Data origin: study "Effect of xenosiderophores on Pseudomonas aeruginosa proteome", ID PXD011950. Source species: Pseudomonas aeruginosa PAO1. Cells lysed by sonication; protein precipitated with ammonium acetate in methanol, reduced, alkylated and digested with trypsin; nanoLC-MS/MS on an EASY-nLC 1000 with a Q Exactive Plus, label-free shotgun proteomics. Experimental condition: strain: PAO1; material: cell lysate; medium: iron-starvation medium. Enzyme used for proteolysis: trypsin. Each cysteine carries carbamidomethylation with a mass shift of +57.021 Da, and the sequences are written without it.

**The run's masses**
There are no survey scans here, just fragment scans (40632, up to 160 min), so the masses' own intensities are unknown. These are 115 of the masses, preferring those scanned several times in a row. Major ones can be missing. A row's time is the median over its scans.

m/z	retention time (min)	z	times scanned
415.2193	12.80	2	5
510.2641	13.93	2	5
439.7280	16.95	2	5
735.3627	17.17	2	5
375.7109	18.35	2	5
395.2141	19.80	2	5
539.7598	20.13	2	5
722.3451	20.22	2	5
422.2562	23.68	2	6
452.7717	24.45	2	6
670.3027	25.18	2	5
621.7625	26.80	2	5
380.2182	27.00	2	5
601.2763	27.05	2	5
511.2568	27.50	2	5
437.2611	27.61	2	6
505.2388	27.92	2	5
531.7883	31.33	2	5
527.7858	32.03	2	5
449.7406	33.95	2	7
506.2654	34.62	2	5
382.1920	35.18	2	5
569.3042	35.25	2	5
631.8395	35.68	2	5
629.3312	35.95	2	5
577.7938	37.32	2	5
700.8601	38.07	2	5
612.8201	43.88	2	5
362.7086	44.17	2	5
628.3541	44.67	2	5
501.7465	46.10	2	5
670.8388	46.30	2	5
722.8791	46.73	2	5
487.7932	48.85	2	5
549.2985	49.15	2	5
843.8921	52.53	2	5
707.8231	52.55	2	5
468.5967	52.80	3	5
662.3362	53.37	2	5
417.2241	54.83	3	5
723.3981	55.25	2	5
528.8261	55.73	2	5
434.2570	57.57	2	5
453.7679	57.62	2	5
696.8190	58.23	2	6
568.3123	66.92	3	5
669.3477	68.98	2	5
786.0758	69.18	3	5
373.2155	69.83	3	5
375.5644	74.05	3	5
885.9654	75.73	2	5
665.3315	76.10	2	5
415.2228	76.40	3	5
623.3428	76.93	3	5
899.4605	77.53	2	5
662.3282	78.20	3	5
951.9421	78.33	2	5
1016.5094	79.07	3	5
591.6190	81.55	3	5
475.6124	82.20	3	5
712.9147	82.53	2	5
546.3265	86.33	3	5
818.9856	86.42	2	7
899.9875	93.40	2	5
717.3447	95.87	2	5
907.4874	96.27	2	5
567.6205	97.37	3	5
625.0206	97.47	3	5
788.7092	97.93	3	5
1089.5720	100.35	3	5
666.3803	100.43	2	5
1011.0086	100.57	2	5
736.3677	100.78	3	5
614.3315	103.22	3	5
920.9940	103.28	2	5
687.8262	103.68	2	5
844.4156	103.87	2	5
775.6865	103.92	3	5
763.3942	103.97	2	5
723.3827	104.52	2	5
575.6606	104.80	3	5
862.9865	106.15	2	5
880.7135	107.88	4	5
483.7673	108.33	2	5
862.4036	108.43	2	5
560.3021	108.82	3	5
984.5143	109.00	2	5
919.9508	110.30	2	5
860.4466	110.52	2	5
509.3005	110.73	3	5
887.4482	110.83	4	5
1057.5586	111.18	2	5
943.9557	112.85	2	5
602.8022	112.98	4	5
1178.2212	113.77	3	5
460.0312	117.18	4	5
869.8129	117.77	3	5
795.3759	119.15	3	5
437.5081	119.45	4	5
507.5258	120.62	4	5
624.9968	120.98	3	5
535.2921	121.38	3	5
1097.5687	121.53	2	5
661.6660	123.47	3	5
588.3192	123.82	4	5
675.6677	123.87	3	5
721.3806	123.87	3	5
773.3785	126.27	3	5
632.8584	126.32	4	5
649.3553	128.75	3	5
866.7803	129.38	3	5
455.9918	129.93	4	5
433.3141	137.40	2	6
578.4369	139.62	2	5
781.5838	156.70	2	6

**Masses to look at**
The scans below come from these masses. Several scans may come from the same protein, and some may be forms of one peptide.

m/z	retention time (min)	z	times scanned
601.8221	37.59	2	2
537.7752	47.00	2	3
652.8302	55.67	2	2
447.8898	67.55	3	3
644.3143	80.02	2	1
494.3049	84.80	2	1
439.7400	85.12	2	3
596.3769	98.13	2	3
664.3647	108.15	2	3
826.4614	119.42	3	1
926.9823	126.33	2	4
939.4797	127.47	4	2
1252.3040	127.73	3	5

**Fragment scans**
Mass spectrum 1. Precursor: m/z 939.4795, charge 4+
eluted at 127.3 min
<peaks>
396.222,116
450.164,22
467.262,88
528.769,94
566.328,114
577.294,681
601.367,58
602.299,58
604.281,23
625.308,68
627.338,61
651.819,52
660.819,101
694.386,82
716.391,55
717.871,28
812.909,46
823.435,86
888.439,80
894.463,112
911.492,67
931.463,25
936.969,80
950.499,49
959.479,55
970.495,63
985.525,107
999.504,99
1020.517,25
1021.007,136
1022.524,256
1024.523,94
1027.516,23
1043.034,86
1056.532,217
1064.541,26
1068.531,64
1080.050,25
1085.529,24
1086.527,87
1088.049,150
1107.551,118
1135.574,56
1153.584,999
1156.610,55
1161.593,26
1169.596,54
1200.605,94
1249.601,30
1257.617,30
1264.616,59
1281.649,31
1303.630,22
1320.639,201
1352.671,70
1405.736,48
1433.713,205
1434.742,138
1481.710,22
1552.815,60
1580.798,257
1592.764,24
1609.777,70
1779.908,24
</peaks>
Peak identities: 396.222 [internal PGLQ] | 467.262 [internal PGLQA] | 528.769 [y10++] | 566.328 [internal PGLQAV] | 577.294 [y11++] | 601.367 [y5+] | 625.308 [b11++] | 627.338 [b5+] | 651.819 [b12-H2O++] | 660.819 [b12++] | 716.391 [y6+] | 888.439 [y8+] | 959.479 [y9+] | 999.504 [b9+] | 1056.532 [y10+] | 1064.541 [b20-H2O++] | 1068.531 [b10-H2O+] | 1086.527 [b10+] | 1088.049 [y21++] | 1135.574 [y11-H2O+] | 1153.584 [y11+] | 1161.593 [y22++] | 1249.601 [b11+] | 1264.616 [y12-NH3+] | 1281.649 [y12+] | 1303.630 [b12-NH3+] | 1320.639 [b12+] | 1352.671 [y13+] | 1405.736 [a13+] | 1433.713 [b13+] | 1481.710 [y14+] | 1580.798 [b14+] | 1592.764 [y15-NH3+] | 1609.777 [y15+] | 1779.908 [y17+]
Top candidate: LRLEDGSLDSYALFPGLQAVQEAQPPAGDDELLAR, 99%
Source protein: PvdL (pvdL, Q9I157)

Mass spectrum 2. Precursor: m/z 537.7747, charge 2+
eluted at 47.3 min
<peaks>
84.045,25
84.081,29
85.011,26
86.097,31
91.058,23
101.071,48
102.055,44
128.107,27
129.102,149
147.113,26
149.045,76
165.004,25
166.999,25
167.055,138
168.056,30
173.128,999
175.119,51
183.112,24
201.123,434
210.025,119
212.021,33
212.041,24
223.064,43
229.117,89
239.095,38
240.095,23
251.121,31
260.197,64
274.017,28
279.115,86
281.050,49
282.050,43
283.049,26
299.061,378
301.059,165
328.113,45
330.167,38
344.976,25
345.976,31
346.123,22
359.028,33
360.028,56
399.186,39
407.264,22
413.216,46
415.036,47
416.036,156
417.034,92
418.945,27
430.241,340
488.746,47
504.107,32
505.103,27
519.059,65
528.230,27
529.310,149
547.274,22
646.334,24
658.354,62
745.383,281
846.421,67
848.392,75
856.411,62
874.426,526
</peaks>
Peak identities: 84.045 [immonium E-H2O] | 102.055 [immonium E] | 173.128 [a2+] | 175.119 [y1+] | 183.112 [b2-H2O+] | 201.123 [b2+] | 229.117 [internal VE] | 328.113 [internal ESE-H2O] | 330.167 [b3+] | 346.123 [internal ESE] | 399.186 [b4-H2O+] | 413.216 [y4-NH3+] | 430.241 [y4+] | 528.230 [b5-H2O+] | 529.310 [y5+] | 658.354 [y6+] | 745.383 [y7+] | 856.411 [y8-H2O+] | 874.426 [y8+]
Top candidate: TVESEVPSAR, 99%
Source protein: PvdL (pvdL, Q9I157)

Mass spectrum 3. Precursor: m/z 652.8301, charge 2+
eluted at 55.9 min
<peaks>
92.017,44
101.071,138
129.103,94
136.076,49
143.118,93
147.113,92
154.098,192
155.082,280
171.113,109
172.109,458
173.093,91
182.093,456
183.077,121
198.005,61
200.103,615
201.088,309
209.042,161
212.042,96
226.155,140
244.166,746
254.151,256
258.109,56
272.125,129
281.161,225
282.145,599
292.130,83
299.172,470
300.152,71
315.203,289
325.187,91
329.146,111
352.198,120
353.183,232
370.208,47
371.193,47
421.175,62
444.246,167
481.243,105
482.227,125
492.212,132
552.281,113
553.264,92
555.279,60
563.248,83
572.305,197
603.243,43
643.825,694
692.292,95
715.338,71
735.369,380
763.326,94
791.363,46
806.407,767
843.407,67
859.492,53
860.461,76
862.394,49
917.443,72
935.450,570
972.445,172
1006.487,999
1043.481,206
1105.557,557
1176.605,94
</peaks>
Peak identities: 101.071 [a1+] | 129.103 [y1-H2O+] | 136.076 [immonium Y] | 143.118 [internal AV-CO] | 147.113 [y1+] | 171.113 [internal AV] | 172.109 [a2+] | 173.093 [internal AE-CO] | 182.093 [b2-H2O+] | 183.077 [b2-NH3+] | 200.103 [b2+] | 201.088 [internal AE] | 226.155 [y2-H2O+] | 244.166 [y2+] | 258.109 [internal QE] | 272.125 [internal AEA] | 281.161 [b3-H2O+] | 282.145 [b3-NH3+] | 292.130 [internal YQ] | 299.172 [b3+] | 315.203 [y3+] | 329.146 [internal QEA] | 352.198 [b4-H2O+] | 353.183 [b4-NH3+] | 370.208 [b4+] | 371.193 [internal AVAE] | 421.175 [internal YQE] | 444.246 [y4+] | 481.243 [b5-H2O+] | 482.227 [b5-NH3+] | 492.212 [internal EAYQ] | 552.281 [b6-H2O+] | 553.264 [b6-NH3+] | 555.279 [y5-NH3+] | 572.305 [y5+] | 643.825 [p-H2O++] | 715.338 [b7-H2O+] | 735.369 [y6+] | 806.407 [y7+] | 843.407 [b8-H2O+] | 917.443 [y8-H2O+] | 935.450 [y8+] | 972.445 [b9-H2O+] | 1006.487 [y9+] | 1043.481 [b10-H2O+] | 1105.557 [y10+]
Top candidate: QAVAEAYQEAPK, 99%
Source protein: PvdL (pvdL, Q9I157)

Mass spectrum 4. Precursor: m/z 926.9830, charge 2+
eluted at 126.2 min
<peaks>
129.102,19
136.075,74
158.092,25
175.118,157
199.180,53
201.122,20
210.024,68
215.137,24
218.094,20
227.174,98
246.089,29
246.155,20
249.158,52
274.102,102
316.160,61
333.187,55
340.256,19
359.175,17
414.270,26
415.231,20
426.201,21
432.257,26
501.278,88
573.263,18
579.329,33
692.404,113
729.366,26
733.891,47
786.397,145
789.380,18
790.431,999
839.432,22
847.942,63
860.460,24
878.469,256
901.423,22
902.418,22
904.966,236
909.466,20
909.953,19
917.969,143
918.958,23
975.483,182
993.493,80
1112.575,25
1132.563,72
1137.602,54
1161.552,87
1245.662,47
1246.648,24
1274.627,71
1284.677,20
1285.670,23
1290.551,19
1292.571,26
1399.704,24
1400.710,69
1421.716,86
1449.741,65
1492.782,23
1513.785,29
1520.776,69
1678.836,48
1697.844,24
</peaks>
Peak identities: 158.092 [y1-NH3+] | 175.118 [y1+] | 201.122 [internal VT] | 274.102 [b3+] | 316.160 [y3-NH3+] | 333.187 [y3+] | 415.231 [y4-NH3+] | 426.201 [b5-H2O+] | 432.257 [y4+] | 573.263 [b6-H2O+] | 579.329 [y5+] | 692.404 [y6+] | 733.891 [y13++] | 790.431 [y14++] | 839.432 [y15-NH3++] | 847.942 [y15++] | 860.460 [b8+] | 878.469 [y8+] | 917.969 [p-H2O++] | 975.483 [b9+] | 993.493 [y9+] | 1132.563 [y10-NH3+] | 1161.552 [b11+] | 1245.662 [y11-NH3+] | 1274.627 [b12+] | 1421.716 [b13+] | 1449.741 [y13-NH3+] | 1492.782 [a14+] | 1520.776 [b14+] | 1678.836 [b16+]
Top candidate: TGDLGFLRDGELFVTGR, 99%
Source protein: PvdL (pvdL, Q9I157)
Looks chimeric with: NMITGAAQMDGAILVCSAADGPMPQTR (3+), giving 246.089 [b2+] | 359.175 [b3+] | 501.278 [y4+] | 729.366 [y6+] | 901.423 [y8+] | 1290.551 [y12+]

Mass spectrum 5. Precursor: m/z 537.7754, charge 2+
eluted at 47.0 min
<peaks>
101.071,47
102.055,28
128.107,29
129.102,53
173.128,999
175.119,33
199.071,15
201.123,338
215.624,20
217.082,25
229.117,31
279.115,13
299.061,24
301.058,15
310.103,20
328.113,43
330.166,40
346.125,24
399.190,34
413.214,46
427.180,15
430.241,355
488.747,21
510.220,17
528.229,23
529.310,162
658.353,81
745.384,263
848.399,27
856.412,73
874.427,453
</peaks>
Same precursor as scan 2 and at about the same time. The peaks in common include that scan's b2+, b3+, y1+, y4+, y5+, y6+, y7+ and y8+.
Peak identities: 102.055 [immonium E] | 173.128 [a2+] | 175.119 [y1+] | 199.071 [internal ES-H2O] | 201.123 [b2+] | 217.082 [internal ES] | 229.117 [internal VE] | 328.113 [internal ESE-H2O] | 330.166 [b3+] | 346.125 [internal ESE] | 399.190 [b4-H2O+] | 413.214 [y4-NH3+] | 430.241 [y4+] | 528.229 [b5-H2O+] | 529.310 [y5+] | 658.353 [y6+] | 745.384 [y7+] | 856.412 [y8-H2O+] | 874.427 [y8+]
Top candidate: TVESEVPSAR, 99%
Source protein: PvdL (pvdL, Q9I157)

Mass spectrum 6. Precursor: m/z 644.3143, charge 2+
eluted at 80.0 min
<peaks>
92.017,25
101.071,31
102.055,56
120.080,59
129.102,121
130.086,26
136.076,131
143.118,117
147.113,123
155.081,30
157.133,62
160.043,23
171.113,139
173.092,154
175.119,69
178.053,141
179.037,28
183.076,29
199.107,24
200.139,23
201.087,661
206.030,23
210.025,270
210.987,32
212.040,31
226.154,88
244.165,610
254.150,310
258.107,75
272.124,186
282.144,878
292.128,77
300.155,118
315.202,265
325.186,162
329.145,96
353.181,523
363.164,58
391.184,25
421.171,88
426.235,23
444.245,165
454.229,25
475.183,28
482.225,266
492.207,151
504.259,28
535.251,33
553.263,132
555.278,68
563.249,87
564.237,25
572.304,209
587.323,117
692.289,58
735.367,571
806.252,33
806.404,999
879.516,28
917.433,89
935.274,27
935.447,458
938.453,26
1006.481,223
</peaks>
Relative to scan 3, the neutral mass is about 17.03 Da lighter. Recurring here: that scan's y2+, y3+, y4+, y5+, y6+, y7+, y8+ and y9+. Moved by the same mass: that scan's b2+ to 183.076, b3+ to 282.144, b4+ to 353.181.
Peak identities: 101.071 [immonium Q] | 102.055 [immonium E] | 129.102 [y1-H2O+] | 130.086 [y1-NH3+] | 136.076 [immonium Y] | 143.118 [internal AV-CO] | 147.113 [y1+] | 155.081 [a2+] | 171.113 [internal AV] | 173.092 [internal AE-CO] | 183.076 [b2+] | 201.087 [internal AE] | 226.154 [y2-H2O+] | 244.165 [y2+] | 254.150 [a3+] | 258.107 [internal QE] | 272.124 [internal AEA] | 282.144 [b3+] | 292.128 [internal YQ] | 300.155 [internal VAE] | 315.202 [y3+] | 325.186 [a4+] | 329.145 [internal QEA] | 353.181 [b4+] | 363.164 [internal AYQ] | 421.171 [internal YQE] | 426.235 [y4-H2O+] | 444.245 [y4+] | 454.229 [a5+] | 482.225 [b5+] | 492.207 [internal EAYQ] | 535.251 [b6-H2O+] | 553.263 [b6+] | 555.278 [y5-NH3+] | 572.304 [y5+] | 735.367 [y6+] | 806.404 [y7+] | 917.433 [y8-H2O+] | 935.447 [y8+] | 1006.481 [y9+]
Top candidate: [-17.0265]-QAVAEAYQEAPK, 99%
Source protein: PvdL (pvdL, Q9I157)

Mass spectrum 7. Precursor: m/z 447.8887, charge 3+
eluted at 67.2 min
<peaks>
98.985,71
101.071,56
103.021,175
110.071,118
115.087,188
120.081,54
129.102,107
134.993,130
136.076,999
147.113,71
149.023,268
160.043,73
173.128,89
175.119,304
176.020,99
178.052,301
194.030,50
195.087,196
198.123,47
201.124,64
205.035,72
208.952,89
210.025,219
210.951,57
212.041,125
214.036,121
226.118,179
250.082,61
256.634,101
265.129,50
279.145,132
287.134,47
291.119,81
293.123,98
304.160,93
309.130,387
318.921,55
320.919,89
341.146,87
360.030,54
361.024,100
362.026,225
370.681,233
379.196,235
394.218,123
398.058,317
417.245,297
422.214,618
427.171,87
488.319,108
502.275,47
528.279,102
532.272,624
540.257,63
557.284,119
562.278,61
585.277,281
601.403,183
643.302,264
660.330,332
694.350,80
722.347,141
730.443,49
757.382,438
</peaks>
Peak identities: 101.071 [immonium Q] | 110.071 [immonium H] | 136.076 [immonium Y] | 175.119 [y1+] | 195.087 [b2+] | 198.123 [internal PQ-CO] | 226.118 [internal PQ] | 287.134 [y2-NH3+] | 291.119 [b3-H2O+] | 304.160 [y2+] | 309.130 [b3+] | 341.146 [internal PQD] | 370.681 [y6-NH3++] | 379.196 [y6++] | 394.218 [a4+] | 417.245 [y3+] | 422.214 [b4+] | 532.272 [y4+] | 557.284 [a5+] | 585.277 [b5+] | 643.302 [y5-NH3+] | 660.330 [y5+] | 757.382 [y6+]
Top candidate: GHNLYPQDIER, 99%
Source protein: PvdL (pvdL, Q9I157)

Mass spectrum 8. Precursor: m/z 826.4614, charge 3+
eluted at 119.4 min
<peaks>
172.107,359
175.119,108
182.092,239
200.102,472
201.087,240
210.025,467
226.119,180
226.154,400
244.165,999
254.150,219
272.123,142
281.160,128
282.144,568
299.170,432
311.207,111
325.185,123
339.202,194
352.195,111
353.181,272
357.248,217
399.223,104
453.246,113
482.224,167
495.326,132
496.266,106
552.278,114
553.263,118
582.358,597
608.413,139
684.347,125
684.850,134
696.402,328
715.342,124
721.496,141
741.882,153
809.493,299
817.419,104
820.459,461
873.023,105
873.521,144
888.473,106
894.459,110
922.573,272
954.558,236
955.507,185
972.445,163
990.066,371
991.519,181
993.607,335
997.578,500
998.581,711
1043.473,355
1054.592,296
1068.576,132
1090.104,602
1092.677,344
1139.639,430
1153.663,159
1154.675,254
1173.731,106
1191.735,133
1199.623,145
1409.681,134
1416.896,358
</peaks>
Relative to scan 3, the neutral mass is about 1172.72 Da heavier. Shared peaks include scan 3's b2+, b3+ and y2+.
Peak identities: 172.107 [a2+] | 182.092 [b2-H2O+] | 200.102 [b2+] | 201.087 [internal AE] | 226.119 [internal PGA] | 226.154 [y2-H2O+] | 244.165 [y2+] | 272.123 [internal AEA] | 281.160 [b3-H2O+] | 282.144 [b3-NH3+] | 299.170 [b3+] | 325.185 [internal LNP] | 339.202 [internal PGAL] | 352.195 [b4-H2O+] | 353.181 [b4-NH3+] | 357.248 [y3+] | 482.224 [b5-NH3+] | 495.326 [internal PKVVA] | 552.278 [b6-H2O+] | 553.263 [b6-NH3+] | 582.358 [y6+] | 608.413 [internal PKVVAL] | 684.347 [b13-H2O++] | 684.850 [b13-NH3++] | 696.402 [y7+] | 715.342 [b7-H2O+] | 809.493 [y8+] | 820.459 [p-H2O+++] | 873.023 [y17++] | 873.521 [y17++ isotope] | 922.573 [y9+] | 954.558 [y18++] | 972.445 [b9-H2O+] | 990.066 [y19++] | 993.607 [y10+] | 1043.473 [b10-H2O+] | 1054.592 [y20++] | 1090.104 [y21++] | 1092.677 [y11+] | 1139.639 [y22++] | 1191.735 [y12+] | 1416.896 [y14+]
Top candidate: QAVAEAYQEAPKVVALLNPGALPK, 99%
Source protein: PvdL (pvdL, Q9I157)

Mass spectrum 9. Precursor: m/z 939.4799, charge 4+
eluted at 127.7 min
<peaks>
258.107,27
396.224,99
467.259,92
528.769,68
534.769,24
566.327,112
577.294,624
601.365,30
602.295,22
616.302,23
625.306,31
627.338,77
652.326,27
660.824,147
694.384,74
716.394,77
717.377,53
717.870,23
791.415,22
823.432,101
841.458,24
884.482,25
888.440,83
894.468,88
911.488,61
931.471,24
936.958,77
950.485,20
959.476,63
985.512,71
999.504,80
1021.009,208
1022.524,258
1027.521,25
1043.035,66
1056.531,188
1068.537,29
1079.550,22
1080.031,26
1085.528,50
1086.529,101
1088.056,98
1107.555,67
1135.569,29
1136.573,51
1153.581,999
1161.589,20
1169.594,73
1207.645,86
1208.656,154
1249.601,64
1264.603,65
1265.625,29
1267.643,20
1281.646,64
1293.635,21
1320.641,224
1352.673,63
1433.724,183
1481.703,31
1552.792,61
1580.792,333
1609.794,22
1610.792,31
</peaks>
The same precursor as scan 1 and at about the same time. Recurring here: scan 1's y10++, y11+, y11++, y12+, y13+, y15+, y21++ and y22++.
Peak identities: 258.107 [internal QE] | 396.224 [internal PGLQ] | 467.259 [internal PGLQA] | 528.769 [y10++] | 534.769 [b10-H2O++] | 566.327 [internal PGLQAV] | 577.294 [y11++] | 601.365 [y5+] | 616.302 [b11-H2O++] | 625.306 [b11++] | 660.824 [b12++] | 716.394 [y6+] | 884.482 [b8+] | 888.440 [y8+] | 959.476 [y9+] | 999.504 [b9+] | 1056.531 [y10+] | 1068.537 [b10-H2O+] | 1079.550 [y21-NH3++] | 1088.056 [y21++] | 1135.569 [y11-H2O+] | 1153.581 [y11+] | 1161.589 [y22++] | 1249.601 [b11+] | 1264.603 [y12-NH3+] | 1281.646 [y12+] | 1320.641 [b12+] | 1352.673 [y13+] | 1433.724 [b13+] | 1552.792 [a14+] | 1580.792 [b14+] | 1609.794 [y15+] | 1610.792 [y15+ isotope]
Top candidate: LRLEDGSLDSYALFPGLQAVQEAQPPAGDDELLAR, 99%
Source protein: PvdL (pvdL, Q9I157)

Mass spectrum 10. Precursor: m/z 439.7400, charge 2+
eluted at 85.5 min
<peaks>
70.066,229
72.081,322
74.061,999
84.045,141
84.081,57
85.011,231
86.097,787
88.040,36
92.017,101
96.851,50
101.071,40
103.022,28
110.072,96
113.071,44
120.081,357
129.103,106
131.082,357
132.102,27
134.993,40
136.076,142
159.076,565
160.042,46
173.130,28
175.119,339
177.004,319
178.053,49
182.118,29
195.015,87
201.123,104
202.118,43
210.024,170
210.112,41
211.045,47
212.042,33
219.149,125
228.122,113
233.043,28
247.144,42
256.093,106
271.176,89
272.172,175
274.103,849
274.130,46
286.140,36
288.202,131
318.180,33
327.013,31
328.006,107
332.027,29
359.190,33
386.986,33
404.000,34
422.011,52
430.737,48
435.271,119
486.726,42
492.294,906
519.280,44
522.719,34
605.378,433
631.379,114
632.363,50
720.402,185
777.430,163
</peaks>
Peak identities: 74.061 [a1+] | 86.097 [immonium L/I] | 88.040 [immonium D] | 120.081 [immonium F] | 131.082 [a2+] | 159.076 [b2+] | 175.119 [y1+] | 256.093 [b3-H2O+] | 271.176 [y2-NH3+] | 274.103 [b3+] | 286.140 [internal GDL] | 288.202 [y2+] | 318.180 [internal LGF] | 430.737 [p-H2O++] | 435.271 [y3+] | 492.294 [y4+] | 605.378 [y5+] | 720.402 [y6+] | 777.430 [y7+]
Top candidate: TGDLGFLR, 99%
Source protein: PvdL (pvdL, Q9I157)

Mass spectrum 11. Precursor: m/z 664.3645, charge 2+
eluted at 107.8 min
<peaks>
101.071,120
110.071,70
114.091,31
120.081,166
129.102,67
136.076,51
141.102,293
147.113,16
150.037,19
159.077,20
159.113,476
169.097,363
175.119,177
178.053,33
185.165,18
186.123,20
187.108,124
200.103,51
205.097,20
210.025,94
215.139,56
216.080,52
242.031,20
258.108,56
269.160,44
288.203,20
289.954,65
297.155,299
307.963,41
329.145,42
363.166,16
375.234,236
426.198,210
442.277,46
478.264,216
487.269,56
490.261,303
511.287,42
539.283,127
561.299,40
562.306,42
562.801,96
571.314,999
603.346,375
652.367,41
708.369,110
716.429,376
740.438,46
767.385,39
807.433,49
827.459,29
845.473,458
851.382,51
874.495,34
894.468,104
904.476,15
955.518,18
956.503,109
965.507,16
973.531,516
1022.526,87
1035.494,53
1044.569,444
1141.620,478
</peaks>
Peak identities: 101.071 [immonium Q] | 159.113 [a2+] | 169.097 [b2-H2O+] | 175.119 [y1+] | 187.108 [b2+] | 200.103 [internal AQ] | 258.108 [internal QE] | 288.203 [y2+] | 297.155 [internal PAQ] | 329.145 [internal AQE] | 375.234 [y3+] | 426.198 [internal PAQE] | 478.264 [y8-H2O++] | 487.269 [y8++] | 490.261 [y4+] | 539.283 [internal PAQEL] | 562.306 [y10-H2O++] | 562.801 [y10-NH3++] | 571.314 [y10++] | 603.346 [y5+] | 652.367 [internal PAQELI] | 716.429 [y6+] | 827.459 [y7-H2O+] | 845.473 [y7+] | 955.518 [y8-H2O+] | 956.503 [y8-NH3+] | 973.531 [y8+] | 1044.569 [y9+] | 1141.620 [y10+]
Top candidate: SVPAQELIDSIR, 99%
Source protein: PvdL (pvdL, Q9I157)

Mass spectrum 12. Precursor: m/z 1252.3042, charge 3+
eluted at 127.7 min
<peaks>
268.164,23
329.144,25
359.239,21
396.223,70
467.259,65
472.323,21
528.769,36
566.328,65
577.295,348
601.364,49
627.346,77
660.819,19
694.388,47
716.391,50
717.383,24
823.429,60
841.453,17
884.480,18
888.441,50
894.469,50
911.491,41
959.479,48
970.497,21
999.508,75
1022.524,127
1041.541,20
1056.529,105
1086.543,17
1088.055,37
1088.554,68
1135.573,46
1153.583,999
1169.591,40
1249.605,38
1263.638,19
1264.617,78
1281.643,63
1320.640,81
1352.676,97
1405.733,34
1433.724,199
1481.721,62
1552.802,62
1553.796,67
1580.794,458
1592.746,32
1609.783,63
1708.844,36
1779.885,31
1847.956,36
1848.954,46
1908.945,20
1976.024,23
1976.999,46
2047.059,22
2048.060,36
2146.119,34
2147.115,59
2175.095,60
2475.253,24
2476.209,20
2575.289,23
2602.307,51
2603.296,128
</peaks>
The same neutral mass as scan 9, at another charge and at about the same time. Shared peaks include scan 9's y10+, y10++, y11+, y11++, y12+, y13+, y15+ and y21++.
Peak identities: 268.164 [internal PGL] | 329.144 [internal QEA] | 359.239 [y3+] | 396.223 [internal PGLQ] | 467.259 [internal PGLQA] | 472.323 [y4+] | 528.769 [y10++] | 566.328 [internal PGLQAV] | 577.295 [y11++] | 601.364 [y5+] | 627.346 [b5+] | 660.819 [b12++] | 716.391 [y6+] | 884.480 [b8+] | 888.441 [y8+] | 959.479 [y9+] | 999.508 [b9+] | 1056.529 [y10+] | 1086.543 [b10+] | 1088.055 [y21++] | 1088.554 [y21++ isotope] | 1135.573 [y11-H2O+] | 1153.583 [y11+] | 1249.605 [b11+] | 1263.638 [y12-H2O+] | 1264.617 [y12-NH3+] | 1281.643 [y12+] | 1320.640 [b12+] | 1352.676 [y13+] | 1405.733 [a13+] | 1433.724 [b13+] | 1481.721 [y14+] | 1552.802 [a14+] | 1553.796 [a14+ isotope] | 1580.794 [b14+] | 1592.746 [y15-NH3+] | 1609.783 [y15+] | 1708.844 [y16+] | 1779.885 [y17+] | 1847.956 [b17+] | 1848.954 [b17+ isotope] | 1976.024 [b18+] | 2047.059 [b19+] | 2048.060 [b19+ isotope] | 2146.119 [b20+] | 2147.115 [b20+ isotope] | 2175.095 [y21+] | 2602.307 [b24+] | 2603.296 [b24+ isotope]
Top candidate: LRLEDGSLDSYALFPGLQAVQEAQPPAGDDELLAR, 99%
Source protein: PvdL (pvdL, Q9I157)

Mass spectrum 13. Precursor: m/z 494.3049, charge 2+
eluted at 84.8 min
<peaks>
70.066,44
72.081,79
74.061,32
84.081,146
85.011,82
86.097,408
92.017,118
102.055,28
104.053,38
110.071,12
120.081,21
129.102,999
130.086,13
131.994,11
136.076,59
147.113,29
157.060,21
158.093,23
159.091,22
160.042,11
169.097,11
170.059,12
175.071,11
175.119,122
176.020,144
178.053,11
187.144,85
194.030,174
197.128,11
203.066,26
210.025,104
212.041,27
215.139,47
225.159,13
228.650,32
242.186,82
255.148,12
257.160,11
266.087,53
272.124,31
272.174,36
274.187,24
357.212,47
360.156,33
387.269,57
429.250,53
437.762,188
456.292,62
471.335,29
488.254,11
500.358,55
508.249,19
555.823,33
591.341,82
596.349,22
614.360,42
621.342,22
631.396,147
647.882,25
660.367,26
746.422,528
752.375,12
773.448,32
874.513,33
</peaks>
Peak identities: 72.081 [immonium V] | 84.081 [immonium K-NH3] | 86.097 [immonium L/I] | 104.053 [immonium M] | 158.093 [y1-NH3+] | 175.119 [y1+] | 225.159 [b2-NH3+] | 242.186 [b2+] | 257.160 [y2-NH3+] | 274.187 [y2+] | 357.212 [b3+] | 360.156 [internal DML] | 387.269 [y3+] | 429.250 [y7-NH3++] | 437.762 [y7++] | 488.254 [b4+] | 500.358 [y4+] | 631.396 [y5+] | 746.422 [y6+] | 874.513 [y7+]
Top candidate: LKDMLIVR, 99%
Source protein: PvdL (pvdL, Q9I157)

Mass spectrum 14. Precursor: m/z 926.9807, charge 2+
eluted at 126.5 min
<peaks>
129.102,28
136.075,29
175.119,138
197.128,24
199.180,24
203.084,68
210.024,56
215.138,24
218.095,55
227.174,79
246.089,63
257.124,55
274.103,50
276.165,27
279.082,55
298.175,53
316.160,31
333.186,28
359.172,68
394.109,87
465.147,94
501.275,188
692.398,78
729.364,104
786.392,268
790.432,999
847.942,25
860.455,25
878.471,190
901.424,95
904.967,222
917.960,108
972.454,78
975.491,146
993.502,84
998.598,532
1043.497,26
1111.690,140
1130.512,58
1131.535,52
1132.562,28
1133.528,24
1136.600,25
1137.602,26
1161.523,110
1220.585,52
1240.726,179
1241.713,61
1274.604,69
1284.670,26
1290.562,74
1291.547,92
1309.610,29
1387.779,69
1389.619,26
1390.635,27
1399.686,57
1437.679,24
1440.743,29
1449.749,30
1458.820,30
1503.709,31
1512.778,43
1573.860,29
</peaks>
Same precursor as scan 4 and at about the same time. The peaks in common include that scan's b9+, y1+, y3+, y6+, y8+, y9+, y14++ and y15++.
Peak identities: 175.119 [y1+] | 274.103 [b3+] | 316.160 [y3-NH3+] | 333.186 [y3+] | 692.398 [y6+] | 790.432 [y14++] | 847.942 [y15++] | 860.455 [b8+] | 878.471 [y8+] | 917.960 [p-H2O++] | 975.491 [b9+] | 993.502 [y9+] | 1132.562 [y10-NH3+] | 1449.749 [y13-NH3+]
Top candidate: TGDLGFLRDGELFVTGR, 90%
Source protein: PvdL (pvdL, Q9I157)

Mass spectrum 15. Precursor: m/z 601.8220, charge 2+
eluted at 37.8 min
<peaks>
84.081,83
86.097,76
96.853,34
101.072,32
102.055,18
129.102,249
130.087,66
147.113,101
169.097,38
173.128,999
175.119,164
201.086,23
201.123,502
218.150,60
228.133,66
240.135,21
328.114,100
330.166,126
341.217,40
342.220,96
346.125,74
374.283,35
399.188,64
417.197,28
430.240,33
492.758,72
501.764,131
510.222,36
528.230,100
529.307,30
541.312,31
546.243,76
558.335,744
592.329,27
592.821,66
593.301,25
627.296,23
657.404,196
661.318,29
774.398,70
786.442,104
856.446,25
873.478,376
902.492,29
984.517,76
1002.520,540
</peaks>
Relative to scan 5, this peptide measures about 128.09 Da heavier. Shared peaks include that scan's b2+ and b3+. Shifted by that mass: that scan's y4+ to 558.335 (y5+ here), y5+ to 657.404 (y6+ here), y6+ to 786.442 (y7+ here), y7+ to 873.478 (y8+ here), y8+ to 1002.520 (y9+ here).
Peak identities: 84.081 [immonium K-NH3] | 102.055 [immonium E] | 129.102 [y1-H2O+] | 130.087 [y1-NH3+] | 147.113 [y1+] | 173.128 [a2+] | 201.123 [b2+] | 328.114 [internal ESE-H2O] | 330.166 [b3+] | 346.125 [internal ESE] | 399.188 [b4-H2O+] | 417.197 [b4+] | 492.758 [y9-H2O++] | 501.764 [y9++] | 528.230 [b5-H2O+] | 541.312 [y5-NH3+] | 546.243 [b5+] | 558.335 [y5+] | 592.821 [p-H2O++] | 627.296 [b6-H2O+] | 657.404 [y6+] | 786.442 [y7+] | 856.446 [y8-NH3+] | 873.478 [y8+] | 984.517 [y9-H2O+] | 1002.520 [y9+]
Top candidate: TVESEVPSARK, 99%
Source protein: PvdL (pvdL, Q9I157)

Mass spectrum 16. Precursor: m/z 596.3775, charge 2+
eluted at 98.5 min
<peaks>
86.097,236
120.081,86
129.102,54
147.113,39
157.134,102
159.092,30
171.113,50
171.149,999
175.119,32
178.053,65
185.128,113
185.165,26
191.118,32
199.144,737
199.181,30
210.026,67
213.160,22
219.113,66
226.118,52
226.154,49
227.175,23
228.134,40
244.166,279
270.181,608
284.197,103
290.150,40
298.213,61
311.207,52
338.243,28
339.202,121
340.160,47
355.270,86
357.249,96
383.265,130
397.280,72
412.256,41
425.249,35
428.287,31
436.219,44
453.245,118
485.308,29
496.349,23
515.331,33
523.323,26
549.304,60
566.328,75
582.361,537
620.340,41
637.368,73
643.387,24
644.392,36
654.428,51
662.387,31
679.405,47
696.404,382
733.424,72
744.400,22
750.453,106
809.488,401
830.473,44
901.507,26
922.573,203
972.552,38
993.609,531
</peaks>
Relative to scan 8, this peptide measures about 1285.62 Da lighter. The peaks in common include scan 8's y2+, y3+, y6+, y7+, y8+, y9+ and y10+.
Peak identities: 86.097 [immonium L/I] | 129.102 [y1-H2O+] | 147.113 [y1+] | 157.134 [internal AL-CO] | 171.113 [internal VA] | 171.149 [a2+] | 185.128 [internal AL] | 199.144 [b2+] | 199.181 [internal LL-CO] | 226.118 [internal PGA] | 226.154 [y2-H2O+] | 227.175 [internal LL] | 228.134 [internal LN] | 244.166 [y2+] | 270.181 [b3+] | 284.197 [internal VAL] | 298.213 [internal ALL] | 339.202 [internal PGAL] | 340.160 [internal NPGA] | 355.270 [a4+] | 357.249 [y3+] | 383.265 [b4+] | 397.280 [internal VALL] | 412.256 [internal ALLN] | 428.287 [y4+] | 485.308 [y5+] | 496.349 [b5+] | 582.361 [y6+] | 696.404 [y7+] | 809.488 [y8+] | 922.573 [y9+] | 993.609 [y10+]
Top candidate: VVALLNPGALPK, 99%
Source protein: PvdL (pvdL, Q9I157)

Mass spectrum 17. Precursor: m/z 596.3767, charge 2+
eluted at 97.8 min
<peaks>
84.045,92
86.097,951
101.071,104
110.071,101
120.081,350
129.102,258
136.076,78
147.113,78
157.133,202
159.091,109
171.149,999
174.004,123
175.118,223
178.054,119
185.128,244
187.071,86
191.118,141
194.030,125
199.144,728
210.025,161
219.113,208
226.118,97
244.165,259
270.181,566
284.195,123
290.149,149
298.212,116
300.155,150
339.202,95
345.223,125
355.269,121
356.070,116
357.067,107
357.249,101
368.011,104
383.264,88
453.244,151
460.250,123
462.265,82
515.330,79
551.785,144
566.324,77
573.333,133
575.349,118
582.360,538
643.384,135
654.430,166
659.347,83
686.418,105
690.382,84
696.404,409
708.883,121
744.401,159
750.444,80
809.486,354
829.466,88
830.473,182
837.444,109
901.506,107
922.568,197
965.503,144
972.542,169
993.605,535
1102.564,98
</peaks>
The same precursor as scan 16. Recurring here: scan 16's y1+, y2+, y3+, y6+, y7+, y8+, y9+ and y10+.
Peak identities: 86.097 [immonium L/I] | 129.102 [y1-H2O+] | 147.113 [y1+] | 157.133 [internal AL-CO] | 171.149 [a2+] | 185.128 [internal AL] | 199.144 [b2+] | 226.118 [internal PGA] | 244.165 [y2+] | 270.181 [b3+] | 284.195 [internal VAL] | 298.212 [internal ALL] | 339.202 [internal PGAL] | 355.269 [a4+] | 357.249 [y3+] | 383.264 [b4+] | 582.360 [y6+] | 696.404 [y7+] | 809.486 [y8+] | 922.568 [y9+] | 993.605 [y10+]
Top candidate: VVALLNPGALPK, 99%
Source protein: PvdL (pvdL, Q9I157)
Looks chimeric with: ADLAVSKHQFDIVSTR (3+), giving 175.118 [y1+] | 187.071 [b2+] | 300.155 [b3+] | 462.265 [y4+] | 575.349 [y5+] | 837.444 [y7+] | 965.503 [y8+] | 1102.564 [y9+]

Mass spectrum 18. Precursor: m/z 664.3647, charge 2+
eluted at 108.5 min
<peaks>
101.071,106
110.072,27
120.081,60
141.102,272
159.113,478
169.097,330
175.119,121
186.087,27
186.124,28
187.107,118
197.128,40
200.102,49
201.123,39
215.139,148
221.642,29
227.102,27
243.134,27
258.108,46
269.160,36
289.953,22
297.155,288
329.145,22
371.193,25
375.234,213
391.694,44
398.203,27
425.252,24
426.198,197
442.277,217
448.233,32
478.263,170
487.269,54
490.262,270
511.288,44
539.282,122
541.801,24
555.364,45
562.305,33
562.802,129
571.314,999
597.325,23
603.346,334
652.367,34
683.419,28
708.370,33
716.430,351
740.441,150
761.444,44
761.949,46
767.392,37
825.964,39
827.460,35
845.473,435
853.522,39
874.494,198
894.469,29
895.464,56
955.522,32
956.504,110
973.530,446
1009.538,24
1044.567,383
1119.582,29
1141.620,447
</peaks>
The same precursor as scan 11. Recurring here: that scan's y5+, y6+, y7+, y8+, y8++, y9+, y10+ and y10++.
Peak identities: 101.071 [immonium Q] | 159.113 [a2+] | 169.097 [b2-H2O+] | 175.119 [y1+] | 187.107 [b2+] | 197.128 [internal VP] | 200.102 [internal AQ] | 201.123 [internal SI] | 215.139 [internal EL-CO] | 243.134 [internal EL] | 258.108 [internal QE] | 297.155 [internal PAQ] | 329.145 [internal AQE] | 371.193 [internal QEL] | 375.234 [y3+] | 426.198 [internal PAQE] | 478.263 [y8-H2O++] | 487.269 [y8++] | 490.262 [y4+] | 539.282 [internal PAQEL] | 562.305 [y10-H2O++] | 562.802 [y10-NH3++] | 571.314 [y10++] | 603.346 [y5+] | 652.367 [internal PAQELI] | 716.430 [y6+] | 827.460 [y7-H2O+] | 845.473 [y7+] | 955.522 [y8-H2O+] | 956.504 [y8-NH3+] | 973.530 [y8+] | 1044.567 [y9+] | 1141.620 [y10+]
Top candidate: SVPAQELIDSIR, 99%
Source protein: PvdL (pvdL, Q9I157)

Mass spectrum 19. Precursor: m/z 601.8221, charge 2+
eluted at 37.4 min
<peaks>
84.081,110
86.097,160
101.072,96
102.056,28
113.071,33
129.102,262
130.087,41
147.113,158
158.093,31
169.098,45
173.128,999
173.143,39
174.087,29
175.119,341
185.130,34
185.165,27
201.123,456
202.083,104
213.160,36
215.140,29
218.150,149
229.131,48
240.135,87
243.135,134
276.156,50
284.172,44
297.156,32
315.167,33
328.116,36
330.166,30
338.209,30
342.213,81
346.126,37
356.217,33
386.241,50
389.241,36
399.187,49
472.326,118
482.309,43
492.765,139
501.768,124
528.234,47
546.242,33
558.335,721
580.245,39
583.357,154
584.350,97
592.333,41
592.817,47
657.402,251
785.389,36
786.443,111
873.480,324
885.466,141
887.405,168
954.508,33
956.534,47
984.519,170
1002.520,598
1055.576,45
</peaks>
Same precursor as scan 15 and at about the same time. Recurring here: scan 15's b5+, y1+, y5+, y6+, y7+, y8+, y9+ and y9++.
Peak identities: 84.081 [immonium K-NH3] | 102.056 [immonium E] | 129.102 [y1-H2O+] | 130.087 [y1-NH3+] | 147.113 [y1+] | 173.128 [a2+] | 201.123 [b2+] | 328.116 [internal ESE-H2O] | 330.166 [b3+] | 346.126 [internal ESE] | 399.187 [b4-H2O+] | 492.765 [y9-H2O++] | 501.768 [y9++] | 528.234 [b5-H2O+] | 546.242 [b5+] | 558.335 [y5+] | 592.817 [p-H2O++] | 657.402 [y6+] | 786.443 [y7+] | 873.480 [y8+] | 984.519 [y9-H2O+] | 1002.520 [y9+]
Top candidate: TVESEVPSARK, 99%
Source protein: PvdL (pvdL, Q9I157)

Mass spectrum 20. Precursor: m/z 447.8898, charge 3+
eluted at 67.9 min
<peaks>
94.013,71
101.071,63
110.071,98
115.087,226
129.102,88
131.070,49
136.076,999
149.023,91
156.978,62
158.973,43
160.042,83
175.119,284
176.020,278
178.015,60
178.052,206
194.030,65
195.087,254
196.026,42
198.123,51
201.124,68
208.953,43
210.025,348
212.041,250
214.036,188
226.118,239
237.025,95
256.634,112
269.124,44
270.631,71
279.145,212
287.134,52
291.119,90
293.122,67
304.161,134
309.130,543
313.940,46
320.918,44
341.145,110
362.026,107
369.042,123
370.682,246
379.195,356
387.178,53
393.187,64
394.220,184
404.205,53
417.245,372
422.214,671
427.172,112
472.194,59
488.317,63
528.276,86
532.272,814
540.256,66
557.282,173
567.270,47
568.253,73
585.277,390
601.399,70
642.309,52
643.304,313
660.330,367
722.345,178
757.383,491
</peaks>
Same precursor as scan 7. Shared peaks include that scan's b5+, y1+, y2+, y3+, y4+, y5+, y6+ and y6++.
Peak identities: 101.071 [immonium Q] | 110.071 [immonium H] | 136.076 [immonium Y] | 175.119 [y1+] | 195.087 [b2+] | 198.123 [internal PQ-CO] | 226.118 [internal PQ] | 287.134 [y2-NH3+] | 291.119 [b3-H2O+] | 304.161 [y2+] | 309.130 [b3+] | 341.145 [internal PQD] | 370.682 [y6-NH3++] | 379.195 [y6++] | 394.220 [a4+] | 404.205 [b4-H2O+] | 417.245 [y3+] | 422.214 [b4+] | 532.272 [y4+] | 557.282 [a5+] | 567.270 [b5-H2O+] | 568.253 [b5-NH3+] | 585.277 [b5+] | 643.304 [y5-NH3+] | 660.330 [y5+] | 757.383 [y6+]
Top candidate: GHNLYPQDIER, 99%
Source protein: PvdL (pvdL, Q9I157)

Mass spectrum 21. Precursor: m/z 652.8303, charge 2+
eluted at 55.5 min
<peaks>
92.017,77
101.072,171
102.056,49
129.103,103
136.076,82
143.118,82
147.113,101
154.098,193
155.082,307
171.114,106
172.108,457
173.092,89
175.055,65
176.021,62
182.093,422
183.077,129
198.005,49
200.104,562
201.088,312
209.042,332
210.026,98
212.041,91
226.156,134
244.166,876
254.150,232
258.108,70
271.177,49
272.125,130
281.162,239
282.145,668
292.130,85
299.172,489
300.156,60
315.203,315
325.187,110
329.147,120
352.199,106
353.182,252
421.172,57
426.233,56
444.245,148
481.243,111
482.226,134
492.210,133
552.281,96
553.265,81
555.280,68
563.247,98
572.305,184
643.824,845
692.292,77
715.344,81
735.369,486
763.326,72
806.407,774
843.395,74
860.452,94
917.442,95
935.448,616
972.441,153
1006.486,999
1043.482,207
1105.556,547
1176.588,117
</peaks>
Same precursor as scan 3 and at about the same time. Shared peaks include that scan's y3+, y4+, y5+, y6+, y7+, y8+, y9+ and y10+.
Peak identities: 101.072 [a1+] | 102.056 [immonium E] | 129.103 [y1-H2O+] | 136.076 [immonium Y] | 143.118 [internal AV-CO] | 147.113 [y1+] | 171.114 [internal AV] | 172.108 [a2+] | 173.092 [internal AE-CO] | 182.093 [b2-H2O+] | 183.077 [b2-NH3+] | 200.104 [b2+] | 201.088 [internal AE] | 226.156 [y2-H2O+] | 244.166 [y2+] | 258.108 [internal QE] | 271.177 [a3+] | 272.125 [internal AEA] | 281.162 [b3-H2O+] | 282.145 [b3-NH3+] | 292.130 [internal YQ] | 299.172 [b3+] | 300.156 [internal VAE] | 315.203 [y3+] | 329.147 [internal QEA] | 352.199 [b4-H2O+] | 353.182 [b4-NH3+] | 421.172 [internal YQE] | 426.233 [y4-H2O+] | 444.245 [y4+] | 481.243 [b5-H2O+] | 482.226 [b5-NH3+] | 492.210 [internal EAYQ] | 552.281 [b6-H2O+] | 553.265 [b6-NH3+] | 555.280 [y5-NH3+] | 572.305 [y5+] | 643.824 [p-H2O++] | 715.344 [b7-H2O+] | 735.369 [y6+] | 806.407 [y7+] | 843.395 [b8-H2O+] | 917.442 [y8-H2O+] | 935.448 [y8+] | 972.441 [b9-H2O+] | 1006.486 [y9+] | 1043.482 [b10-H2O+] | 1105.556 [y10+] | 1176.588 [y11+]
Top candidate: QAVAEAYQEAPK, 99%
Source protein: PvdL (pvdL, Q9I157)

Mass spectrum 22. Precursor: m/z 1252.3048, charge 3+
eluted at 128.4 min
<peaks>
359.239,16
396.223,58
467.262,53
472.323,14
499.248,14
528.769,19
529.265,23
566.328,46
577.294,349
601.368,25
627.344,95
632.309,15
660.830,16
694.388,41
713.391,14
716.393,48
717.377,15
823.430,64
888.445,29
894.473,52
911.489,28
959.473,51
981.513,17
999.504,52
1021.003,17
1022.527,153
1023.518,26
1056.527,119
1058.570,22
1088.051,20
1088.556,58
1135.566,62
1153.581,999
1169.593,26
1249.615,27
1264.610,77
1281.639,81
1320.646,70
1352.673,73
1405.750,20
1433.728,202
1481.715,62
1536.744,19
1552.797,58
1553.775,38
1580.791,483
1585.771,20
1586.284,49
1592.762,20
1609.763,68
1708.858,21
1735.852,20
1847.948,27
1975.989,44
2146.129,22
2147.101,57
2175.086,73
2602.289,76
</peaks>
The same precursor as scan 12. The peaks in common include that scan's y11++, y12+, y13+, y14+, y15+, y16+, y21+ and y21++.
Peak identities: 359.239 [y3+] | 396.223 [internal PGLQ] | 467.262 [internal PGLQA] | 472.323 [y4+] | 528.769 [y10++] | 566.328 [internal PGLQAV] | 577.294 [y11++] | 601.368 [y5+] | 627.344 [b5+] | 632.309 [y12-H2O++] | 660.830 [b12++] | 716.393 [y6+] | 717.377 [b13++] | 888.445 [y8+] | 959.473 [y9+] | 981.513 [b9-H2O+] | 999.504 [b9+] | 1056.527 [y10+] | 1088.051 [y21++] | 1135.566 [y11-H2O+] | 1153.581 [y11+] | 1249.615 [b11+] | 1264.610 [y12-NH3+] | 1281.639 [y12+] | 1320.646 [b12+] | 1352.673 [y13+] | 1433.728 [b13+] | 1481.715 [y14+] | 1552.797 [a14+] | 1580.791 [b14+] | 1592.762 [y15-NH3+] | 1609.763 [y15+] | 1708.858 [y16+] | 1847.948 [b17+] | 1975.989 [b18+] | 2146.129 [b20+] | 2175.086 [y21+] | 2602.289 [b24+]
Top candidate: LRLEDGSLDSYALFPGLQAVQEAQPPAGDDELLAR, 99%
Source protein: PvdL (pvdL, Q9I157)

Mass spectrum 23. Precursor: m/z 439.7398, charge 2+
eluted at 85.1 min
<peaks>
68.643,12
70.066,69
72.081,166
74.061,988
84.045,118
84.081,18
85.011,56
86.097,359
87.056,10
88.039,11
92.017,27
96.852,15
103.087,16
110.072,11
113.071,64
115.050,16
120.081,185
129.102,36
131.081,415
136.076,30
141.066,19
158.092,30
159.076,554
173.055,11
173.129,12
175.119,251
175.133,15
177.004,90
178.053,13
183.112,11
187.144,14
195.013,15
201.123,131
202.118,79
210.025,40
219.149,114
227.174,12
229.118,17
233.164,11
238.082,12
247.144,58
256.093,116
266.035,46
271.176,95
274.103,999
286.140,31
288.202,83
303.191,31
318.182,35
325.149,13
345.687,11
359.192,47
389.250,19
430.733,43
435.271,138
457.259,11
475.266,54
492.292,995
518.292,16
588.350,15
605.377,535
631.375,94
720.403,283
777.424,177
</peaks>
Same precursor as scan 10 and at about the same time. Recurring here: that scan's b3+, y1+, y2+, y3+, y4+, y5+, y6+ and y7+.
Peak identities: 74.061 [a1+] | 86.097 [immonium L/I] | 88.039 [immonium D] | 120.081 [immonium F] | 131.081 [a2+] | 141.066 [b2-H2O+] | 158.092 [y1-NH3+] | 159.076 [b2+] | 173.055 [internal GD] | 175.119 [y1+] | 201.123 [internal DL-CO] | 229.118 [internal DL] | 256.093 [b3-H2O+] | 271.176 [y2-NH3+] | 274.103 [b3+] | 286.140 [internal GDL] | 288.202 [y2+] | 303.191 [y5++] | 318.182 [internal LGF] | 430.733 [p-H2O++] | 435.271 [y3+] | 475.266 [y4-NH3+] | 492.292 [y4+] | 588.350 [y5-NH3+] | 605.377 [y5+] | 720.403 [y6+] | 777.424 [y7+]
Top candidate: TGDLGFLR, 99%
Source protein: PvdL (pvdL, Q9I157)

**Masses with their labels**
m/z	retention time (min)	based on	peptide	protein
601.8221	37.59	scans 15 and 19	TVESEVPSARK	pvdL
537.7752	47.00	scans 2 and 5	TVESEVPSAR	pvdL
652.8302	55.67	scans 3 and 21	QAVAEAYQEAPK	pvdL
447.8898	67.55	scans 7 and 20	GHNLYPQDIER	pvdL
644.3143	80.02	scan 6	[-17.0265]-QAVAEAYQEAPK	pvdL
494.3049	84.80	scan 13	LKDMLIVR	pvdL
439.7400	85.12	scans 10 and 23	TGDLGFLR	pvdL
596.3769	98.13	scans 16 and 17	VVALLNPGALPK	pvdL
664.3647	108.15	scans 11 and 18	SVPAQELIDSIR	pvdL
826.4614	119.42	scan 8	QAVAEAYQEAPKVVALLNPGALPK	pvdL
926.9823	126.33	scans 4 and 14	TGDLGFLRDGELFVTGR	pvdL
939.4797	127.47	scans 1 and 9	LRLEDGSLDSYALFPGLQAVQEAQPPAGDDELLAR	pvdL
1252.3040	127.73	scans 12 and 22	LRLEDGSLDSYALFPGLQAVQEAQPPAGDDELLAR	pvdL

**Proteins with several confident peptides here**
- Scans 1, 2, 3, 4, 5, 6, 7, 8, 9, 10, 11, 12, 13, 14, 15, 16, 17, 18, 19, 20, 21, 22 and 23: 11 peptides of PvdL (pvdL, Q9I157). These scans cover residues 432-478, 507-542 and 555-589 of its 4342 residues.